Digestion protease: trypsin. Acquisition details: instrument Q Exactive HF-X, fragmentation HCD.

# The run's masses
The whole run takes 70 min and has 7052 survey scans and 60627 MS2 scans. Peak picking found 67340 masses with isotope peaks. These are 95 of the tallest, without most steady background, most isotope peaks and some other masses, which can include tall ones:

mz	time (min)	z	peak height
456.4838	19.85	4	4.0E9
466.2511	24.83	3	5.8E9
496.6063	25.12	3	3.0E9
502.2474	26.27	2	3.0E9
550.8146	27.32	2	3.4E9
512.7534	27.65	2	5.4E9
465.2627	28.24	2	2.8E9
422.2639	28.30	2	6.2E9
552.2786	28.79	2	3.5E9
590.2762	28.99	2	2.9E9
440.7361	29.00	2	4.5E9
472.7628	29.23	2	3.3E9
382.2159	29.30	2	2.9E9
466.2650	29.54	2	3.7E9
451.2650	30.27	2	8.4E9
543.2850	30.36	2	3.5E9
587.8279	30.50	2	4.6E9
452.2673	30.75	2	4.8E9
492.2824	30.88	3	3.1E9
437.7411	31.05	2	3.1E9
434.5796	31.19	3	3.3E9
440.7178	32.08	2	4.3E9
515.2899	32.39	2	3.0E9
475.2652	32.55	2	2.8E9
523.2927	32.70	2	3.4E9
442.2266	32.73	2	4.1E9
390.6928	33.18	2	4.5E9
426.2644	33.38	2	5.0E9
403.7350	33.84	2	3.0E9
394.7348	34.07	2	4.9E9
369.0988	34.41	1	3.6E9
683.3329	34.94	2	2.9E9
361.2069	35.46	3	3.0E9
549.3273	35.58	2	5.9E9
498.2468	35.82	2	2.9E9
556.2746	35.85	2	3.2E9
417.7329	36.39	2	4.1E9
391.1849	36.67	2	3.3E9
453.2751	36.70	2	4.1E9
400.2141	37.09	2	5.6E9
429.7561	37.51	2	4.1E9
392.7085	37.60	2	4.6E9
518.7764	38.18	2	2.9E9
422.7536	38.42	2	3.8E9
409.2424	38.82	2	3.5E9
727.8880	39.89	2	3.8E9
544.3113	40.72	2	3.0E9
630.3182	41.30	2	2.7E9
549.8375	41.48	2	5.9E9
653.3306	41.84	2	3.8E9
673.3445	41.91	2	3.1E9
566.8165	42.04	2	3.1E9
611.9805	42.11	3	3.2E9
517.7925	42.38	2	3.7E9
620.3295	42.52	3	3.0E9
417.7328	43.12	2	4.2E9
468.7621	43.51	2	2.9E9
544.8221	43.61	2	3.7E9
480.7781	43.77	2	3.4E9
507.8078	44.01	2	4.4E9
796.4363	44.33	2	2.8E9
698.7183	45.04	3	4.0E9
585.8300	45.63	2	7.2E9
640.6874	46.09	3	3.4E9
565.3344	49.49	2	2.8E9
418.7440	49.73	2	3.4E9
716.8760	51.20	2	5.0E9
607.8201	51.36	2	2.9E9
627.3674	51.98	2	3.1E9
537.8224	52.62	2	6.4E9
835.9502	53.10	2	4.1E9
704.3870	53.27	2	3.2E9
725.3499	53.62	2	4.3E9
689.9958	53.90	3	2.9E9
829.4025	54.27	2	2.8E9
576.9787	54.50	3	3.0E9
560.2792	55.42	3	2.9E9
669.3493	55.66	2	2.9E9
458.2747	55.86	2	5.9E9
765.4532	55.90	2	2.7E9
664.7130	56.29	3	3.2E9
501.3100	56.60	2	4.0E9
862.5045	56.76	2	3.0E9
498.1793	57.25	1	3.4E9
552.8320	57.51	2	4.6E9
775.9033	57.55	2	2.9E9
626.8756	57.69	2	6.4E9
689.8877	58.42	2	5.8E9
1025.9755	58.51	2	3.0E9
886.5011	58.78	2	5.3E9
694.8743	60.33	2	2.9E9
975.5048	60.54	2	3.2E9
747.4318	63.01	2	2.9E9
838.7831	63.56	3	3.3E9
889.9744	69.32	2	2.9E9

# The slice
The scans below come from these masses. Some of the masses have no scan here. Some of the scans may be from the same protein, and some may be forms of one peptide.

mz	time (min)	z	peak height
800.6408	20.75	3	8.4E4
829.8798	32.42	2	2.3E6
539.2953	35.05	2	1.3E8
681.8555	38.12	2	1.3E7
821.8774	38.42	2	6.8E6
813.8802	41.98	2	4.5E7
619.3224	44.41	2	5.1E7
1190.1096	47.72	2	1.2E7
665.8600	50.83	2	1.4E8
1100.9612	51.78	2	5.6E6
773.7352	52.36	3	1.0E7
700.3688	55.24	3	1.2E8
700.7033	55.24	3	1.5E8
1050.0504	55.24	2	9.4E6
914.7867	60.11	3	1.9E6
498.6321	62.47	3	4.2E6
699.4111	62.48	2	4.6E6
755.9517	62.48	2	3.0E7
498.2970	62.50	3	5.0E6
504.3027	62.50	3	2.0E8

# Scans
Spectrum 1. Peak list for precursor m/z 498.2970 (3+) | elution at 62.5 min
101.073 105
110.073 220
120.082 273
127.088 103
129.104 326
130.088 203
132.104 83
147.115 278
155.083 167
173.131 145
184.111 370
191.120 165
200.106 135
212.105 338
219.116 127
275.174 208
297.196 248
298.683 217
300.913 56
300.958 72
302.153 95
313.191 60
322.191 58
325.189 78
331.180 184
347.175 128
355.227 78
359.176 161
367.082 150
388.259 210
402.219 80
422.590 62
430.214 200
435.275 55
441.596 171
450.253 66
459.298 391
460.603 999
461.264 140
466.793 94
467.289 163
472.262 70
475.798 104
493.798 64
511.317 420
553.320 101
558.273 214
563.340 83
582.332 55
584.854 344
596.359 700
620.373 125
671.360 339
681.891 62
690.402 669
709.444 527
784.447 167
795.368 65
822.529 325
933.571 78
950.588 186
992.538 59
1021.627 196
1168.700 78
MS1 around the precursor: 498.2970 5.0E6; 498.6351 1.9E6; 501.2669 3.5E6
Fragment annotation: 147.115 y1 +K, 275.174 y3 +GA, 388.259 y4 +L, 459.298 y5 +A, 596.359 y6 +H, 298.683 y6 2+, 709.444 y7 +L, 355.227 y7 2+, 822.529 y8 +I, 950.588 y9 +Q, 475.798 y9 2+, 1021.627 y10 +A, 511.317 y10 2+, 1168.700 y11 +F, 584.854 y11 2+, 620.373 y12 2+ +A, 441.596 y13 3+ +T(-18.01), 690.402 y14 2+ +G, 460.603 y14 3+, 325.189 b4, 472.262 b5 +F, 671.360 b7 +AQ, 784.447 b8 +I, 553.320 b11 2+ +LHA, 129.104 y1-H2O, 130.088 y1-NH3, 933.571 y9-NH3, 467.289 y9-NH3 2+, 681.891 y14-NH3 2+, 297.196 a4, 127.088 internal T(-18.01)A-CO, 155.083 internal T(-18.01)A, 191.120 internal AF-CO, 200.106 internal AQ, 212.105 internal GT(-18.01)A, 219.116 internal AF, 302.153 internal T(-18.01)AF, 313.191 internal AQI, 322.191 internal LHA, 347.175 internal FAQ, 359.176 internal GT(-18.01)AF, 435.275 internal ILHA, 101.073 imm Q, 110.073 imm H, 120.082 imm F
Match: IGT(-18.01)AFAQILHALGAK (highly likely, 85%)
Source protein: D-2-hydroxyacid dehydrogenase (KII88_04750, A0AB35FYS9)

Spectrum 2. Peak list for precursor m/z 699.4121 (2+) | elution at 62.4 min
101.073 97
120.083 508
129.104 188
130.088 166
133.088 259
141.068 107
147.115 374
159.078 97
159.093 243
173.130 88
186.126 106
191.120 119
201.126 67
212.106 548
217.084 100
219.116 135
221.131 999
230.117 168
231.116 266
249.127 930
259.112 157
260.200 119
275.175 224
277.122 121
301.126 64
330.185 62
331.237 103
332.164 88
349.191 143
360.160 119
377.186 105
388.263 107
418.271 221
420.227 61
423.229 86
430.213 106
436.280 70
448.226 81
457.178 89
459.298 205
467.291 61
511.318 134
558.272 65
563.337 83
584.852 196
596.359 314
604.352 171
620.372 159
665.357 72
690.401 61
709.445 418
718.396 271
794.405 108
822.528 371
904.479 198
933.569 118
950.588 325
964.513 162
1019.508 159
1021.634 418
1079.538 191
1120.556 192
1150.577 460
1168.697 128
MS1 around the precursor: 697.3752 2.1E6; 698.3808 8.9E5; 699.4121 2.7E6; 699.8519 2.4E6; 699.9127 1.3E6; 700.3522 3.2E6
Compared with scan 1, the neutral mass is about 95.06 Da lighter. The two peak together, so the shorter may have broken off the longer in the ion source. The peaks in common include scan 1's y7, y8, y9, y10, y10 2+, y11, y11 2+ and y12 2+.
Fragment annotation: 147.115 y1 +K, 275.175 y3 +GA, 388.263 y4 +L, 459.298 y5 +A, 596.359 y6 +H, 709.445 y7 +L, 822.528 y8 +I, 950.588 y9 +Q, 1021.634 y10 +A, 511.318 y10 2+, 1168.697 y11 +F, 584.852 y11 2+, 620.372 y12 2+ +A, 159.078 b2 +GT, 230.117 b3 +A, 377.186 b4 +F, 448.226 b5 +A, 129.104 y1-H2O, 130.088 y1-NH3, 201.126 y2-NH3, 933.569 y9-NH3, 141.068 b2-H2O, 212.106 b3-H2O, 430.213 b5-H2O, 558.272 b6-H2O, 349.191 a4, 420.227 a5, 690.401 prec-H2O 2+, 191.120 internal AF-CO, 219.116 internal AF, 101.073 imm Q, 120.083 imm F
Match: GTAFAQILHALGAK (almost certain, 99%)
Source protein: D-2-hydroxyacid dehydrogenase (KII88_04750, A0AB35FYS9)

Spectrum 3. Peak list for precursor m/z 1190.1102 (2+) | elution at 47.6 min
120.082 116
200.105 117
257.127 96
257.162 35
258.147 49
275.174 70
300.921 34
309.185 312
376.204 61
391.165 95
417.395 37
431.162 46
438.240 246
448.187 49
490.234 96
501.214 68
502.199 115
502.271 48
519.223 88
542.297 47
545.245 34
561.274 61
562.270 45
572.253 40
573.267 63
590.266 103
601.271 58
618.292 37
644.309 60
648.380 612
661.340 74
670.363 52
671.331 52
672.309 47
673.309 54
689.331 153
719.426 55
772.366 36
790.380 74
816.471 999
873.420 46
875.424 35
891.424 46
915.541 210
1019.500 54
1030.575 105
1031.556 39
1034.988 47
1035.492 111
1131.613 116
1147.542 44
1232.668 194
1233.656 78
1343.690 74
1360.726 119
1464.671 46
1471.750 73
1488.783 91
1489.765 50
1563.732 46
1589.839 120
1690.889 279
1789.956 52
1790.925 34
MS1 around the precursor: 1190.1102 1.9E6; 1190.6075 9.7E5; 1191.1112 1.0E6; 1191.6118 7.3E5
Fragment annotation: 275.174 y2 +QK, 438.240 y3 +Y, 648.380 y5 +PI, 719.426 y6 +A, 816.471 y7 +P, 915.541 y8 +V, 1030.575 y9 +D, 1131.613 y10 +T, 1232.668 y11 +T, 1360.726 y12 +Q, 1488.783 y13 +Q, 1589.839 y14 +T, 1690.889 y15 +T, 1789.956 y16 +V, 200.105 b2 +AQ, 257.127 b3 +G, 519.223 b5 +FD, 590.266 b6 +A, 689.331 b7 +V, 790.380 b8 +T, 891.424 b9 +T, 1019.500 b10 +Q, 1147.542 b11 +Q, 1464.671 b14 +TTD, 1563.732 b15 +V, 257.162 y2-H2O, 258.147 y2-NH3, 1343.690 y12-NH3, 1471.750 y13-NH3, 501.214 b5-H2O, 502.199 b5-NH3, 572.253 b6-H2O, 671.331 b7-H2O, 672.309 b7-NH3, 772.366 b8-H2O, 873.420 b9-H2O, 562.270 a6, 661.340 a7, 391.165 internal GFDA, 448.187 internal QGFD, 502.271 internal PIYQ, 670.363 internal PAPIYQ, 120.082 imm F
Match: AQGFDAVTTQQTTDVPAPIYQK (almost certain, 99%)
Source protein: D-2-hydroxyacid dehydrogenase (KII88_04750, A0AB35FYS9)

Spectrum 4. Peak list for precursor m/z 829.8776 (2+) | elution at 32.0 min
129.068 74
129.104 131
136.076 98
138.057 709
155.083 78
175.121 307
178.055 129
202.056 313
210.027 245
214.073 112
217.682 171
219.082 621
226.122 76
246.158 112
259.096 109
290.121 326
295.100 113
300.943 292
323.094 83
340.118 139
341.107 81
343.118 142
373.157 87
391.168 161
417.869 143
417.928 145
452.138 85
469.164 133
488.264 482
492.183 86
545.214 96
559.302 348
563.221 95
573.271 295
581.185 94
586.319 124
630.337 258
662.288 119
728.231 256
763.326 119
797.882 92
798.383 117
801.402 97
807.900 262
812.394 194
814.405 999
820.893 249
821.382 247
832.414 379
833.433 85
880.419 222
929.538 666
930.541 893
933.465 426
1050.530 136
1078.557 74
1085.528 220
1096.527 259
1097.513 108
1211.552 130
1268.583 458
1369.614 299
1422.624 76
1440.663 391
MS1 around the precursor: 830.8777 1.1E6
Fragment annotation: 175.121 y1 +R, 246.158 y2 +A, 488.264 y5 +GGQ, 559.302 y6 +A, 630.337 y7 +A, 832.414 y8 +W(+15.99), 933.465 y9 +T, 1096.527 y10 +Y, 1211.552 y11 +D, 1268.583 y12 +G, 1369.614 y13 +T, 1440.663 y14 +A, 219.082 b2 +AM(+15.99), 290.121 b3 +A, 391.168 b4 +T, 563.221 b6 +GD, 155.083 b2-CH4SO, 226.122 b3-CH4SO, 373.157 b4-H2O, 545.214 b6-H2O, 662.288 b7-CH4SO, 136.076 imm Y
Match: AM(+15.99)ATGDYTW(+15.99)AAGGQAR (highly likely, 90%)
Source protein: D-2-hydroxyacid dehydrogenase (KII88_04750, A0AB35FYS9)

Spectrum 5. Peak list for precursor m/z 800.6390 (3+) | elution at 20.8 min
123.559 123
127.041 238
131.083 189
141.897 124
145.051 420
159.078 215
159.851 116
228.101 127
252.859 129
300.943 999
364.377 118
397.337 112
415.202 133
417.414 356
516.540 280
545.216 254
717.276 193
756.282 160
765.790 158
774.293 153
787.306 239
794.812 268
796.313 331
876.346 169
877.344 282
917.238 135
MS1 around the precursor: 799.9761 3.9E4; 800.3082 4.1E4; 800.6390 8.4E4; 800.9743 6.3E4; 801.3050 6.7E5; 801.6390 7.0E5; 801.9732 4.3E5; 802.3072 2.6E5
Fragment annotation: none
Match: unassigned

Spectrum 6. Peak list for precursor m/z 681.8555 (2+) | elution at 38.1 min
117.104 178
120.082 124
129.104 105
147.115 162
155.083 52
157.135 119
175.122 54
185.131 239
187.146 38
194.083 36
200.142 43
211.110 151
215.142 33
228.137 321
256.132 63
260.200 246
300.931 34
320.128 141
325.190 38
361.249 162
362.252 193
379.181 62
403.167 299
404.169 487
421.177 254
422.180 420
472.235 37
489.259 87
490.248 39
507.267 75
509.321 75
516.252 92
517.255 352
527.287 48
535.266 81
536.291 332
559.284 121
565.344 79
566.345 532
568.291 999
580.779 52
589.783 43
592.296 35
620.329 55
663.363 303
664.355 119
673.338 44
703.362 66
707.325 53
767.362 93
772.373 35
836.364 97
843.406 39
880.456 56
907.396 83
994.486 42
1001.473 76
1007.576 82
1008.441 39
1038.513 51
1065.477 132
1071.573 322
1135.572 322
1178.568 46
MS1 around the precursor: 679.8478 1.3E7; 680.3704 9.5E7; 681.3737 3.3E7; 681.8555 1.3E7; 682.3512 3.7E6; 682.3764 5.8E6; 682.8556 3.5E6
Fragment annotation: 175.122 y1 +R, 620.329 y5, 767.362 y6 +M(+15.99), 880.456 y7 +I, 1038.513 y9 +GT, 1135.572 y10 +P, 568.291 y10 2+, 228.137 b2 +VQ, 325.190 b3 +P, 703.362 y6-CH4SO, 1071.573 y10-CH4SO, 536.291 y10-CH4SO 2+, 559.284 y10-H2O 2+, 211.110 b2-NH3, 200.142 a2, 673.338 prec-NH3 2+, 256.132 internal PGT, 516.252 internal PGTIM(+15.99)
Match: VQPGTIM(+15.99)LNM(+15.99)AR (highly likely, 90%)
Source protein: D-2-hydroxyacid dehydrogenase (KII88_04750, A0AB35FYS9)
Another precursor seems to contribute: IALGTAEDNVGM(+15.99)R (2+), giving 185.131 b2, 379.181 y3, 592.296 y5, 707.325 y6, 836.364 y7, 1065.477 y10, 1178.568 y11

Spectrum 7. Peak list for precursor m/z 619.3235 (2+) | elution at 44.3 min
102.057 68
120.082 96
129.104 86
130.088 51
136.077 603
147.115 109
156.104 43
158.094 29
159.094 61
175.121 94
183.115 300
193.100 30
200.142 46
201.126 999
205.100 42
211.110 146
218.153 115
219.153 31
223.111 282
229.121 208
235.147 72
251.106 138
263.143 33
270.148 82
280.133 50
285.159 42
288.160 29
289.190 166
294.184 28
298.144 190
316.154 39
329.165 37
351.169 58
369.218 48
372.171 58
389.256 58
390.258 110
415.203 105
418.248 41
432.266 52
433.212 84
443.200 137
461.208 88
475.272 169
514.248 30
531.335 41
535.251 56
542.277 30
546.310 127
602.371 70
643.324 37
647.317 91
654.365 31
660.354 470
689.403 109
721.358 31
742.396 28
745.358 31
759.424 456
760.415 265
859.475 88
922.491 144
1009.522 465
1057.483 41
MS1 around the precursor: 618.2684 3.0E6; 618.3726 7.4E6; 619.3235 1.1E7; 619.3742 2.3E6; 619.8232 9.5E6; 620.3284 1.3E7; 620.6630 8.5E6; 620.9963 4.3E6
Fragment annotation: 147.115 y1 +K, 218.153 y2 +A, 289.190 y3 +A, 475.272 y4 +W, 546.310 y5 +A, 660.354 y6 +N, 759.424 y7 +V, 922.491 y8 +Y, 1009.522 y9 +S, 229.121 b2 +EV, 316.154 b3 +S, 129.104 y1-H2O, 130.088 y1-NH3, 200.142 y2-H2O, 643.324 y6-NH3, 742.396 y7-NH3, 211.110 b2-H2O, 298.144 b3-H2O, 461.208 b4-H2O, 745.358 b7-H2O, 102.057 a1, 201.126 a2, 288.160 a3, 223.111 internal SY-CO, 235.147 internal YV-CO, 251.106 internal SY, 263.143 internal YV, 285.159 internal VNA, 329.165 internal AWA, 372.171 internal NAW, 136.077 imm Y, 159.094 imm W
Match: EVSYVNAWAAK (almost certain, 99%)
Source protein: D-2-hydroxyacid dehydrogenase (KII88_04750, A0AB35FYS9)

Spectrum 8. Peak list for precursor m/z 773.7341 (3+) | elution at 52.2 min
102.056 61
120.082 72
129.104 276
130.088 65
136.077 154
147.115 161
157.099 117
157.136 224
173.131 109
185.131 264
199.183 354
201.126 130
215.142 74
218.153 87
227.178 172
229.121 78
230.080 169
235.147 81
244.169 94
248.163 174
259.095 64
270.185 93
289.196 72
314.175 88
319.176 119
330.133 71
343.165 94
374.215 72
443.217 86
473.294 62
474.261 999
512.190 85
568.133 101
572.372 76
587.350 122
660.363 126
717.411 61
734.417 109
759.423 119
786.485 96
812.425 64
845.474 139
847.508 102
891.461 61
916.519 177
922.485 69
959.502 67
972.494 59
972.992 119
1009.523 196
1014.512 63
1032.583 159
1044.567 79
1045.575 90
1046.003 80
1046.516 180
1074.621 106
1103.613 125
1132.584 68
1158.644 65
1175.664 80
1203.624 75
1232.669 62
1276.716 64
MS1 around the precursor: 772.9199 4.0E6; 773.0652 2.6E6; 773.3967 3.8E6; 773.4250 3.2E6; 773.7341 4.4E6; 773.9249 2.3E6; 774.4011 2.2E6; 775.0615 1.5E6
Fragment annotation: 147.115 y1 +K, 218.153 y2 +A, 759.423 y7, 922.485 y8 +Y, 1009.523 y9 +S, 972.494 y17 2+, 1046.003 y18 2+ +M(+15.99), 227.178 b2 +IL, 374.215 b3 +M(+15.99), 129.104 y1-H2O, 130.088 y1-NH3, 201.126 y2-NH3, 199.183 a2, 512.190 internal M(+15.99)YNS, 102.056 imm E, 136.077 imm Y, 972.992 y17 2+ M+1
Match: ILM(+15.99)YNSVDKEVSYVNAWAAK isolated at M+2 (highly likely, 85%)
Source protein: D-2-hydroxyacid dehydrogenase (KII88_04750, A0AB35FYS9)

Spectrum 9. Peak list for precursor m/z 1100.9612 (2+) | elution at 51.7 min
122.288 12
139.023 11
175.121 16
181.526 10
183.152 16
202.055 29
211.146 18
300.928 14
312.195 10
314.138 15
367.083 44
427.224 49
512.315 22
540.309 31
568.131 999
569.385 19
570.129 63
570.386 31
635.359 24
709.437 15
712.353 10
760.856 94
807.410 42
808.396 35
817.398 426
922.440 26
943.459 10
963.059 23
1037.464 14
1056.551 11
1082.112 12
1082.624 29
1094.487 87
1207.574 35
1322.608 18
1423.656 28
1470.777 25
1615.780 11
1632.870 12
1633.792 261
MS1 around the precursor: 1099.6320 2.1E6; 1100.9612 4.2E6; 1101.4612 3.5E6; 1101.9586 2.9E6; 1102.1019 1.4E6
Fragment annotation: none
Match: none found

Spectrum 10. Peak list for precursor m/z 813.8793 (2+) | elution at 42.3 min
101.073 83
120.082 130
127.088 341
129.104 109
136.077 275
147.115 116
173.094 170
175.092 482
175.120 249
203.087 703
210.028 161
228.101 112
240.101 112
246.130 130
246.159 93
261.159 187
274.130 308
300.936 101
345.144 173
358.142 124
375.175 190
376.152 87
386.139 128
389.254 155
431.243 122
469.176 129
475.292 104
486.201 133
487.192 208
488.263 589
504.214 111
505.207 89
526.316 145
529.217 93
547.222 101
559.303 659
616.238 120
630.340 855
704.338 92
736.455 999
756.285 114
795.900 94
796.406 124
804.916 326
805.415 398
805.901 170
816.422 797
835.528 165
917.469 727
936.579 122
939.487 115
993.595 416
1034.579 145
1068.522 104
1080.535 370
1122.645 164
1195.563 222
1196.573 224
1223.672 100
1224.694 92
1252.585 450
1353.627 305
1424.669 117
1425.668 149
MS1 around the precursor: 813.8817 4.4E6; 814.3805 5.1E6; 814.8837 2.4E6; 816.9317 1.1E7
Compared with scan 4, this peptide measures about 32.00 Da lighter. The peaks in common include that scan's y1, y2, y5, y6 and y7.
Fragment annotation: 175.120 y1 +R, 246.159 y2 +A, 431.243 y4 +GQ, 488.263 y5 +G, 559.303 y6 +A, 630.340 y7 +A, 816.422 y8 +W, 917.469 y9 +T, 1080.535 y10 +Y, 1195.563 y11 +D, 1252.585 y12 +G, 1353.627 y13 +T, 1424.669 y14 +A, 203.087 b2 +AM, 375.175 b4 +AT, 547.222 b6 +GD, 529.217 b6-H2O, 175.092 a2, 246.130 a3, 173.094 internal AT, 345.144 internal ATGD, 101.073 imm Q, 136.077 imm Y, 1196.573 y11 M+1, 1425.668 y14 M+1
Match: AMATGDYTWAAGGQAR (almost certain, 99%)
Source protein: D-2-hydroxyacid dehydrogenase (KII88_04750, A0AB35FYS9)

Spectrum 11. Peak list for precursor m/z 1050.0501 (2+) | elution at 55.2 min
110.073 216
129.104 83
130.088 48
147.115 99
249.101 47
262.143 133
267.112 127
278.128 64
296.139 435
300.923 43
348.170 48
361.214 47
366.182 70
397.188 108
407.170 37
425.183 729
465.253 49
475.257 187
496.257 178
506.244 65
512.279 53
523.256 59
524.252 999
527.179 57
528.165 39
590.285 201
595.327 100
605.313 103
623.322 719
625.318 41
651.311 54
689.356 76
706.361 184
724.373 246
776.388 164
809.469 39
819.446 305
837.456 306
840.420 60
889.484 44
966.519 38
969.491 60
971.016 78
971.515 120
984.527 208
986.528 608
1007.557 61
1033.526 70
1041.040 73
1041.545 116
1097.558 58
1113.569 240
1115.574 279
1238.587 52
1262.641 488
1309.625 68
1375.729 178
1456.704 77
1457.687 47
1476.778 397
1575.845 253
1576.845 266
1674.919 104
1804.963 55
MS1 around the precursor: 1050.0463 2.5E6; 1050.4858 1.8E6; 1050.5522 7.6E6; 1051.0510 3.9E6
Fragment annotation: 147.115 y1 +K, 262.143 y2 +D, 361.214 y3 +V, 475.257 y4 +N, 590.285 y5 +D, 689.356 y6 +V, 776.388 y7 +S, 986.528 y9 +PL, 1115.574 y10 +E, 1262.641 y11 +F, 1375.729 y12 +L, 1476.778 y13 +T, 1575.845 y14 +V, 1674.919 y15 +V, 971.016 y17 2+ +HE, 296.139 b3 +TGH, 425.183 b4 +E, 524.252 b5 +V, 623.322 b6 +V, 724.373 b7 +T, 837.456 b8 +L, 984.527 b9 +F, 1113.569 b10 +E, 129.104 y1-H2O, 130.088 y1-NH3, 1097.558 y10-H2O, 278.128 b3-H2O, 407.170 b4-H2O, 506.244 b5-H2O, 605.313 b6-H2O, 706.361 b7-H2O, 819.446 b8-H2O, 966.519 b9-H2O, 397.188 a4, 496.257 a5, 595.327 a6, 1041.040 prec-H2O 2+, 1041.545 prec-NH3 2+, 249.101 internal HE-H2O, 267.112 internal HE, 348.170 internal HEV-H2O, 366.182 internal HEV, 465.253 internal HEVV, 512.279 internal PLSVD, 110.073 imm H, 971.515 y17 2+ M+1, 1576.845 y14 M+1
Match: TGHEVVTLFEPLSVDNVDK (almost certain, 99%)
Source protein: D-2-hydroxyacid dehydrogenase (KII88_04750, A0AB35FYS9)

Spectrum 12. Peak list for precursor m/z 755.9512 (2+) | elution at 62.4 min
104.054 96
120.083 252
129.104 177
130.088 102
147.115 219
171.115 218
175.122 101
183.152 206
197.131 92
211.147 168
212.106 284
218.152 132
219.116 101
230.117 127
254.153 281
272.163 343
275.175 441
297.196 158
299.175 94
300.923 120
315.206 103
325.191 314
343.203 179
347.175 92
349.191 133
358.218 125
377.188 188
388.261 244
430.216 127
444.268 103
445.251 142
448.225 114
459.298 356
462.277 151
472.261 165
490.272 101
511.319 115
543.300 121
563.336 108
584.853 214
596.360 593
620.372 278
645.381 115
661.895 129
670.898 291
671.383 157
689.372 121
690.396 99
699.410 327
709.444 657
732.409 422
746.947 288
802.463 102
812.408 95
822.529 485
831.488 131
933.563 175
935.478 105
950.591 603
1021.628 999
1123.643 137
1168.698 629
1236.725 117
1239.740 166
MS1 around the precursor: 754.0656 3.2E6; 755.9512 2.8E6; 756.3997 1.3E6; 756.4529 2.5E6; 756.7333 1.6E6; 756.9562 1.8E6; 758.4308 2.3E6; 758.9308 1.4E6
Compared with scan 1, the neutral mass is about 18.02 Da heavier. Shared peaks include scan 1's y7, y8, y9, y10, y10 2+, y11, y11 2+ and y12 2+. Moved by the same mass, divided by the ion's charge: scan 1's b4 to 343.203, b5 to 490.272, b7 to 689.372, b8 to 802.463, y14 2+ to 699.410.
Fragment annotation: 147.115 y1 +K, 218.152 y2 +A, 275.175 y3 +G, 388.261 y4 +L, 459.298 y5 +A, 596.360 y6 +H, 709.444 y7 +L, 822.529 y8 +I, 950.591 y9 +Q, 1021.628 y10 +A, 511.319 y10 2+, 1168.698 y11 +F, 584.853 y11 2+, 1239.740 y12 +A, 620.372 y12 2+, 670.898 y13 2+ +T, 699.410 y14 2+ +G, 171.115 b2 +IG, 272.163 b3 +T, 343.203 b4 +A, 490.272 b5 +F, 689.372 b7 +AQ, 802.463 b8 +I, 1123.643 b11 +LHA, 1236.725 b12 +L, 129.104 y1-H2O, 130.088 y1-NH3, 933.563 y9-NH3, 661.895 y13-H2O 2+, 690.396 y14-H2O 2+, 254.153 b3-H2O, 325.191 b4-H2O, 472.261 b5-H2O, 543.300 b6-H2O, 315.206 a4, 462.277 a5, 746.947 prec-H2O 2+, 212.106 internal GTA-H2O, 219.116 internal AF, 230.117 internal GTA, 347.175 internal FAQ, 377.188 internal GTAF, 120.083 imm F
Match: IGTAFAQILHALGAK (almost certain, 99%)
Source protein: D-2-hydroxyacid dehydrogenase (KII88_04750, A0AB35FYS9)

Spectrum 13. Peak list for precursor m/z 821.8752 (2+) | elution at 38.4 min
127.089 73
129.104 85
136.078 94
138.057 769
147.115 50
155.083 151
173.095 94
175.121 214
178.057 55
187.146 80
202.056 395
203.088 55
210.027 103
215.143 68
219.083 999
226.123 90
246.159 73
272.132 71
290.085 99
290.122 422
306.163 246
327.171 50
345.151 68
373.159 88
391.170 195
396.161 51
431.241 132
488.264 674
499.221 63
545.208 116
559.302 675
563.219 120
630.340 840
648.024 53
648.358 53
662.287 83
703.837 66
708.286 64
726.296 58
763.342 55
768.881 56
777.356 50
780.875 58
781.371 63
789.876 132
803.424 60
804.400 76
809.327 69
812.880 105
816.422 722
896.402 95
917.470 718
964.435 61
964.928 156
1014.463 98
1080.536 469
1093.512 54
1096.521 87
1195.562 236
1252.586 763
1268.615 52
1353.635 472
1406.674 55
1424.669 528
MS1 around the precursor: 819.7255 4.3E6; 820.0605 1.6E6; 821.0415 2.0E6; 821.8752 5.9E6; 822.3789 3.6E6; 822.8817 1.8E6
Against scan 4, the neutral mass is about 16.00 Da lighter. The peaks in common include that scan's b3, b4, b6, y1, y2, y5, y6 and y7. Shifted by that mass: scan 4's y8 to 816.422, y9 to 917.470, y10 to 1080.536, y11 to 1195.562, y12 to 1252.586.
Fragment annotation: 175.121 y1 +R, 246.159 y2 +A, 431.241 y4 +GQ, 488.264 y5 +G, 559.302 y6 +A, 630.340 y7 +A, 816.422 y8 +W, 917.470 y9 +T, 1080.536 y10 +Y, 1195.562 y11 +D, 1252.586 y12 +G, 1353.635 y13 +T, 1424.669 y14 +A, 219.083 b2 +AM(+15.99), 290.122 b3 +A, 391.170 b4 +T, 563.219 b6 +GD, 1406.674 y14-H2O, 703.837 y14-H2O 2+, 777.356 y15-H2O 2+, 155.083 b2-CH4SO, 226.123 b3-CH4SO, 327.171 b4-CH4SO, 373.159 b4-H2O, 499.221 b6-CH4SO, 545.208 b6-H2O, 662.287 b7-CH4SO, 809.327 b8-H2O, 789.876 prec-CH4SO 2+, 812.880 prec-H2O 2+, 173.095 internal AT, 136.078 imm Y
Match: AM(+15.99)ATGDYTWAAGGQAR (almost certain, 99%)
Source protein: D-2-hydroxyacid dehydrogenase (KII88_04750, A0AB35FYS9)

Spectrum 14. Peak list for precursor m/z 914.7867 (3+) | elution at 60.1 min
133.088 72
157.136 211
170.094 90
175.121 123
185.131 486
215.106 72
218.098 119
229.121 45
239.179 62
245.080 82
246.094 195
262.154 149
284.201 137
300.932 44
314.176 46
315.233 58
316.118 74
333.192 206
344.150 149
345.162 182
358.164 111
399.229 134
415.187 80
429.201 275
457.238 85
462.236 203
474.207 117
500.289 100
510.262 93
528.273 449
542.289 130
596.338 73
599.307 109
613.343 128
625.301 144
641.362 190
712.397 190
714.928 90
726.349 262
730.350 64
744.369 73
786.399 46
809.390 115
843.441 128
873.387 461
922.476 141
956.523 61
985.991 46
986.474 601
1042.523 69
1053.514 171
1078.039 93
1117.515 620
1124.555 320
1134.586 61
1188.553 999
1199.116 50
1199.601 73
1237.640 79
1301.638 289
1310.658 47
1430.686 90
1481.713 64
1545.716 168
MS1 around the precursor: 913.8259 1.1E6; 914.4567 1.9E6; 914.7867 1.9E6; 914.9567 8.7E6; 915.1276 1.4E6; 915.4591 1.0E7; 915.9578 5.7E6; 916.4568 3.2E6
Fragment annotation: 175.121 y1 +R, 1310.658 y12, 1042.523 y19 2+, 1078.039 y20 2+ +A, 1134.586 y21 2+ +I, 246.094 b2 +NM, 345.162 b3 +V, 474.207 b4 +E, 218.098 a2
Match: NMVEIALDDAVIM(+15.99)ANGGHTENEILR isolated at M+1 (highly likely, 85%)
Source protein: D-2-hydroxyacid dehydrogenase (KII88_04750, A0AB35FYS9)

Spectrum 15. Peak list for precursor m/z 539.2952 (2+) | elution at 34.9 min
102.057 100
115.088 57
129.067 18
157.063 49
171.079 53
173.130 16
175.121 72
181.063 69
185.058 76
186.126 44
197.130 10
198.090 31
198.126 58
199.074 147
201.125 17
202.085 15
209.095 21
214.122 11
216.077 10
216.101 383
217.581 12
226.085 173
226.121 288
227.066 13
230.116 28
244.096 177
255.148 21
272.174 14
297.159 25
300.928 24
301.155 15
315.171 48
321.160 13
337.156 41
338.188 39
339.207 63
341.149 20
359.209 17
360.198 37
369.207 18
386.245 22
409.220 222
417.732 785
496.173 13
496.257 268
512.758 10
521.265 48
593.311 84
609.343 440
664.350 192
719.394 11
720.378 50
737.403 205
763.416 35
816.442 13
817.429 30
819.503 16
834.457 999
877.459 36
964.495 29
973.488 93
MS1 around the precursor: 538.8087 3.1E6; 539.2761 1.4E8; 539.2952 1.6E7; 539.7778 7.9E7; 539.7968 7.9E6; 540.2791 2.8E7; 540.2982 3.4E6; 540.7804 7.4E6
Fragment annotation: 175.121 y1 +R, 272.174 y2 +P, 359.209 y3 +S, 593.311 y5 +AY, 297.159 y5 2+, 664.350 y6 +A, 763.416 y7 +V, 877.459 y8 +N, 964.495 y9 +S, 201.125 b2 +LS, 315.171 b3 +N, 255.148 y2-NH3, 173.130 a2
Match: LSNVAAYSPR (highly likely, 90%)
Source protein: D-2-hydroxyacid dehydrogenase (KII88_04750, A0AB35FYS9)
Another precursor seems to contribute: NEPQLSAYR (2+), giving 244.096 b2, 338.188 y2, 341.149 b3, 409.220 y3, 496.257 y4, 609.343 y5, 737.403 y6, 834.457 y7

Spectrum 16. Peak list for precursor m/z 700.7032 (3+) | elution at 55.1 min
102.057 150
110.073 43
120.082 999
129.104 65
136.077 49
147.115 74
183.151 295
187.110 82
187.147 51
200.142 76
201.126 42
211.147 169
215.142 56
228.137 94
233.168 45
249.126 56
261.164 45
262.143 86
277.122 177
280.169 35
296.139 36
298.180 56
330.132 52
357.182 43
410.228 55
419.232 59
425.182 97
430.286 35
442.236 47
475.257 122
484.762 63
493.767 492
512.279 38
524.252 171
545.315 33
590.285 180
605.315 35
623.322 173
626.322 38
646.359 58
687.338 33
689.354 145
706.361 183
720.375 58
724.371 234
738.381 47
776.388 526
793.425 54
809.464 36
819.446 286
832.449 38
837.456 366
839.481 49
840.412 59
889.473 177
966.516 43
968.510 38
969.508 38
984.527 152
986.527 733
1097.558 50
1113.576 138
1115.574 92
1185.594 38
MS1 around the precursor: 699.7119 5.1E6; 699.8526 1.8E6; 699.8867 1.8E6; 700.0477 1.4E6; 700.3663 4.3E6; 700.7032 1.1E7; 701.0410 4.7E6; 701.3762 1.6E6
Fragment annotation: 147.115 y1 +K, 262.143 y2 +D, 475.257 y4 +NV, 590.285 y5 +D, 689.354 y6 +V, 776.388 y7 +S, 889.473 y8 +L, 986.527 y9 +P, 493.767 y9 2+, 1115.574 y10 +E, 296.139 b3 +TGH, 425.182 b4 +E, 524.252 b5 +V, 623.322 b6 +V, 724.371 b7 +T, 837.456 b8 +L, 419.232 b8 2+, 984.527 b9 +F, 1113.576 b10 +E, 129.104 y1-H2O, 968.510 y9-H2O, 969.508 y9-NH3, 484.762 y9-H2O 2+, 1097.558 y10-H2O, 605.315 b6-H2O, 706.361 b7-H2O, 819.446 b8-H2O, 410.228 b8-H2O 2+, 966.516 b9-H2O, 809.464 a8, 183.151 internal PL-CO, 187.110 internal SV, 187.147 internal TL-CO, 201.126 internal VT, 211.147 internal PL, 215.142 internal TL, 233.168 internal LF-CO, 249.126 internal FE-CO, 261.164 internal LF, 277.122 internal FE, 280.169 internal PLS-H2O, 298.180 internal PLS, 512.279 internal PLSVD, 626.322 internal PLSVDN, 102.057 imm E, 110.073 imm H, 120.082 imm F
Match: TGHEVVTLFEPLSVDNVDK isolated at M+1 (almost certain, 99%)
Source protein: D-2-hydroxyacid dehydrogenase (KII88_04750, A0AB35FYS9)

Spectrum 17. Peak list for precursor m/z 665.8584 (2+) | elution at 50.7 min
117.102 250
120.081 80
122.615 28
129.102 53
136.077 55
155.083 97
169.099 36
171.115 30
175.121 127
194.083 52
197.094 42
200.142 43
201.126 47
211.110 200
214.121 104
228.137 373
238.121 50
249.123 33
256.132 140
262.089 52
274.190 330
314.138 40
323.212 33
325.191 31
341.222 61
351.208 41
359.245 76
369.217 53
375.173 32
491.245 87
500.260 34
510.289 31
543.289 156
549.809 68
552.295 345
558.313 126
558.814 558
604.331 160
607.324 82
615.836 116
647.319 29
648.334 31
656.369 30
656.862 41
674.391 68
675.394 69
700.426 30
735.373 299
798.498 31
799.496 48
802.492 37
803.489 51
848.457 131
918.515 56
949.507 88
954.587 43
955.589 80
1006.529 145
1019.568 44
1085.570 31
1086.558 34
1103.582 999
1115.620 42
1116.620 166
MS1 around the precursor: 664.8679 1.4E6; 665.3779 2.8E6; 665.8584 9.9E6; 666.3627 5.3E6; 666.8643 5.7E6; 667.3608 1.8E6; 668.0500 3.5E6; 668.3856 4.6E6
Against scan 6, this peptide measures about 31.99 Da lighter. The peaks in common include that scan's b2, b3 and y1. Shifted by that mass, divided by the ion's charge: scan 6's y6 to 735.373, y7 to 848.457, y9 to 1006.529, y10 to 1103.582, y10 2+ to 552.295.
Fragment annotation: 175.121 y1 +R, 491.245 y4 +NMA, 604.331 y5 +L, 735.373 y6 +M, 848.457 y7 +I, 949.507 y8 +T, 1006.529 y9 +G, 1103.582 y10 +P, 552.295 y10 2+, 228.137 b2 +VQ, 325.191 b3 +P, 1085.570 y10-H2O, 1086.558 y10-NH3, 543.289 y10-H2O 2+, 607.324 y11-H2O 2+, 211.110 b2-NH3, 200.142 a2, 155.083 internal PG, 238.121 internal PGT-H2O, 256.132 internal PGT, 369.217 internal PGTI, 500.260 internal PGTIM
Match: VQPGTIMLNMAR (almost certain, 99%)
Source protein: D-2-hydroxyacid dehydrogenase (KII88_04750, A0AB35FYS9)

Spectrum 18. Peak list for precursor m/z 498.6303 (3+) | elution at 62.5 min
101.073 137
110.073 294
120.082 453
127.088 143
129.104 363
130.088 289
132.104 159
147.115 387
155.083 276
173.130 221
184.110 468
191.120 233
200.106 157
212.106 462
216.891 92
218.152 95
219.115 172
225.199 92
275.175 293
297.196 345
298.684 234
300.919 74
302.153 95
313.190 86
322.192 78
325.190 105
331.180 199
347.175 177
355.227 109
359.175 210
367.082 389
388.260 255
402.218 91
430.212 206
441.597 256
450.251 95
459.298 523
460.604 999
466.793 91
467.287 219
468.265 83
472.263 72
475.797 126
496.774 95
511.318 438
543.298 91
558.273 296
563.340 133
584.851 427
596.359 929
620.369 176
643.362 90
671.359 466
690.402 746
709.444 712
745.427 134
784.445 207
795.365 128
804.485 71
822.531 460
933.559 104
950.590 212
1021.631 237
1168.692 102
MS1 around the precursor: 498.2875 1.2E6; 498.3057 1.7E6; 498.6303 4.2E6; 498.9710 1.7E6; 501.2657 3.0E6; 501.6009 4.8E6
Fragment annotation: none
Match: unidentified

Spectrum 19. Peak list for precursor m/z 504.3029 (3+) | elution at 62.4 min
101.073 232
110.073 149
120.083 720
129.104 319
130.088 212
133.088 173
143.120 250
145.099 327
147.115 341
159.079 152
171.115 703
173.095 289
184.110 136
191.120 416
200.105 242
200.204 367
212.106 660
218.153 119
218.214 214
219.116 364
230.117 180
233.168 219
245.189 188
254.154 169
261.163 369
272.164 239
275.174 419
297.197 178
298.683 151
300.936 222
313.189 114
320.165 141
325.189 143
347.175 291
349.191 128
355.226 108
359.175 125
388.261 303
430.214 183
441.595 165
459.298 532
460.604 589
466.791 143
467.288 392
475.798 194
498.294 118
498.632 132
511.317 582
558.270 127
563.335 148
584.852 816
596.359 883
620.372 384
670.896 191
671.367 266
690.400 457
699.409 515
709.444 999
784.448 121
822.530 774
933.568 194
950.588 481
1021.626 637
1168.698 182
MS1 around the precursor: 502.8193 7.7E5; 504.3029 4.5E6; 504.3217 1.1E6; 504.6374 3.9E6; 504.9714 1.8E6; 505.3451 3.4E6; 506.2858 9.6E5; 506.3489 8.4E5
The same neutral mass as scan 12, at another charge and at about the same time. The peaks in common include that scan's y9, y10, y10 2+, y11, y11 2+, y12 2+, y13 2+ and y14 2+.
Fragment annotation: 147.115 y1 +K, 218.153 y2 +A, 275.174 y3 +G, 388.261 y4 +L, 459.298 y5 +A, 596.359 y6 +H, 298.683 y6 2+, 709.444 y7 +L, 355.226 y7 2+, 822.530 y8 +I, 950.588 y9 +Q, 475.798 y9 2+, 1021.626 y10 +A, 511.317 y10 2+, 1168.698 y11 +F, 584.852 y11 2+, 620.372 y12 2+ +A, 670.896 y13 2+ +T, 699.409 y14 2+ +G, 171.115 b2 +IG, 272.164 b3 +T, 129.104 y1-H2O, 130.088 y1-NH3, 933.568 y9-NH3, 467.288 y9-NH3 2+, 690.400 y14-H2O 2+, 254.154 b3-H2O, 325.189 b4-H2O, 784.448 b8-H2O, 143.120 a2, 498.294 prec-H2O 3+, 498.632 prec-NH3 3+, 145.099 internal TA-CO, 159.079 internal GT, 173.095 internal TA, 191.120 internal AF-CO, 200.105 internal AQ, 212.106 internal GTA-H2O, 219.116 internal AF, 230.117 internal GTA, 313.189 internal AQI, 320.165 internal TAF, 347.175 internal FAQ, 101.073 imm Q, 110.073 imm H, 120.083 imm F
Match: IGTAFAQILHALGAK (almost certain, 99%)
Source protein: D-2-hydroxyacid dehydrogenase (KII88_04750, A0AB35FYS9)

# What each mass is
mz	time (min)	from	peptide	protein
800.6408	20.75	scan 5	unknown	-
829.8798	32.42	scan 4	AM(+15.99)ATGDYTW(+15.99)AAGGQAR	D-2-hydroxyacid dehydrogenase (A0AB35FYS9)
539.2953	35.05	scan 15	LSNVAAYSPR	D-2-hydroxyacid dehydrogenase (A0AB35FYS9)
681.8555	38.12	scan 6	VQPGTIM(+15.99)LNM(+15.99)AR	D-2-hydroxyacid dehydrogenase (A0AB35FYS9)
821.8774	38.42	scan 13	AM(+15.99)ATGDYTWAAGGQAR	D-2-hydroxyacid dehydrogenase (A0AB35FYS9)
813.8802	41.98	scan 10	AMATGDYTWAAGGQAR	D-2-hydroxyacid dehydrogenase (A0AB35FYS9)
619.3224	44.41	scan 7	EVSYVNAWAAK	D-2-hydroxyacid dehydrogenase (A0AB35FYS9)
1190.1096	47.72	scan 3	AQGFDAVTTQQTTDVPAPIYQK	D-2-hydroxyacid dehydrogenase (A0AB35FYS9)
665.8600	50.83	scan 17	VQPGTIMLNMAR	D-2-hydroxyacid dehydrogenase (A0AB35FYS9)
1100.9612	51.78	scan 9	unknown	-
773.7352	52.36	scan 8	ILM(+15.99)YNSVDKEVSYVNAWAAK isolated at M+2	D-2-hydroxyacid dehydrogenase (A0AB35FYS9)
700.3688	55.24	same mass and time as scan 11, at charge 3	TGHEVVTLFEPLSVDNVDK	D-2-hydroxyacid dehydrogenase (A0AB35FYS9)
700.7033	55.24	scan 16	TGHEVVTLFEPLSVDNVDK isolated at M+1	D-2-hydroxyacid dehydrogenase (A0AB35FYS9)
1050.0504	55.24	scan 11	TGHEVVTLFEPLSVDNVDK	D-2-hydroxyacid dehydrogenase (A0AB35FYS9)
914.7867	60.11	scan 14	NMVEIALDDAVIM(+15.99)ANGGHTENEILR isolated at M+1	D-2-hydroxyacid dehydrogenase (A0AB35FYS9)
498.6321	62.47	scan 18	unknown	-
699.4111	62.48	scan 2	GTAFAQILHALGAK	D-2-hydroxyacid dehydrogenase (A0AB35FYS9)
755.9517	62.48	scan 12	IGTAFAQILHALGAK	D-2-hydroxyacid dehydrogenase (A0AB35FYS9)
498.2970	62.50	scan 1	IGT(-18.01)AFAQILHALGAK	D-2-hydroxyacid dehydrogenase (A0AB35FYS9)
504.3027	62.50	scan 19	IGTAFAQILHALGAK	D-2-hydroxyacid dehydrogenase (A0AB35FYS9)

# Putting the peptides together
- Scans 1, 2, 3, 4, 6, 7, 8, 10, 11, 12, 13, 14, 15, 16, 17 and 19: 10 peptides of D-2-hydroxyacid dehydrogenase (KII88_04750, A0AB35FYS9). These scans cover residues 3-63, 94-103, 126-141, 156-170, 223-234 and 305-329 of its 329 residues.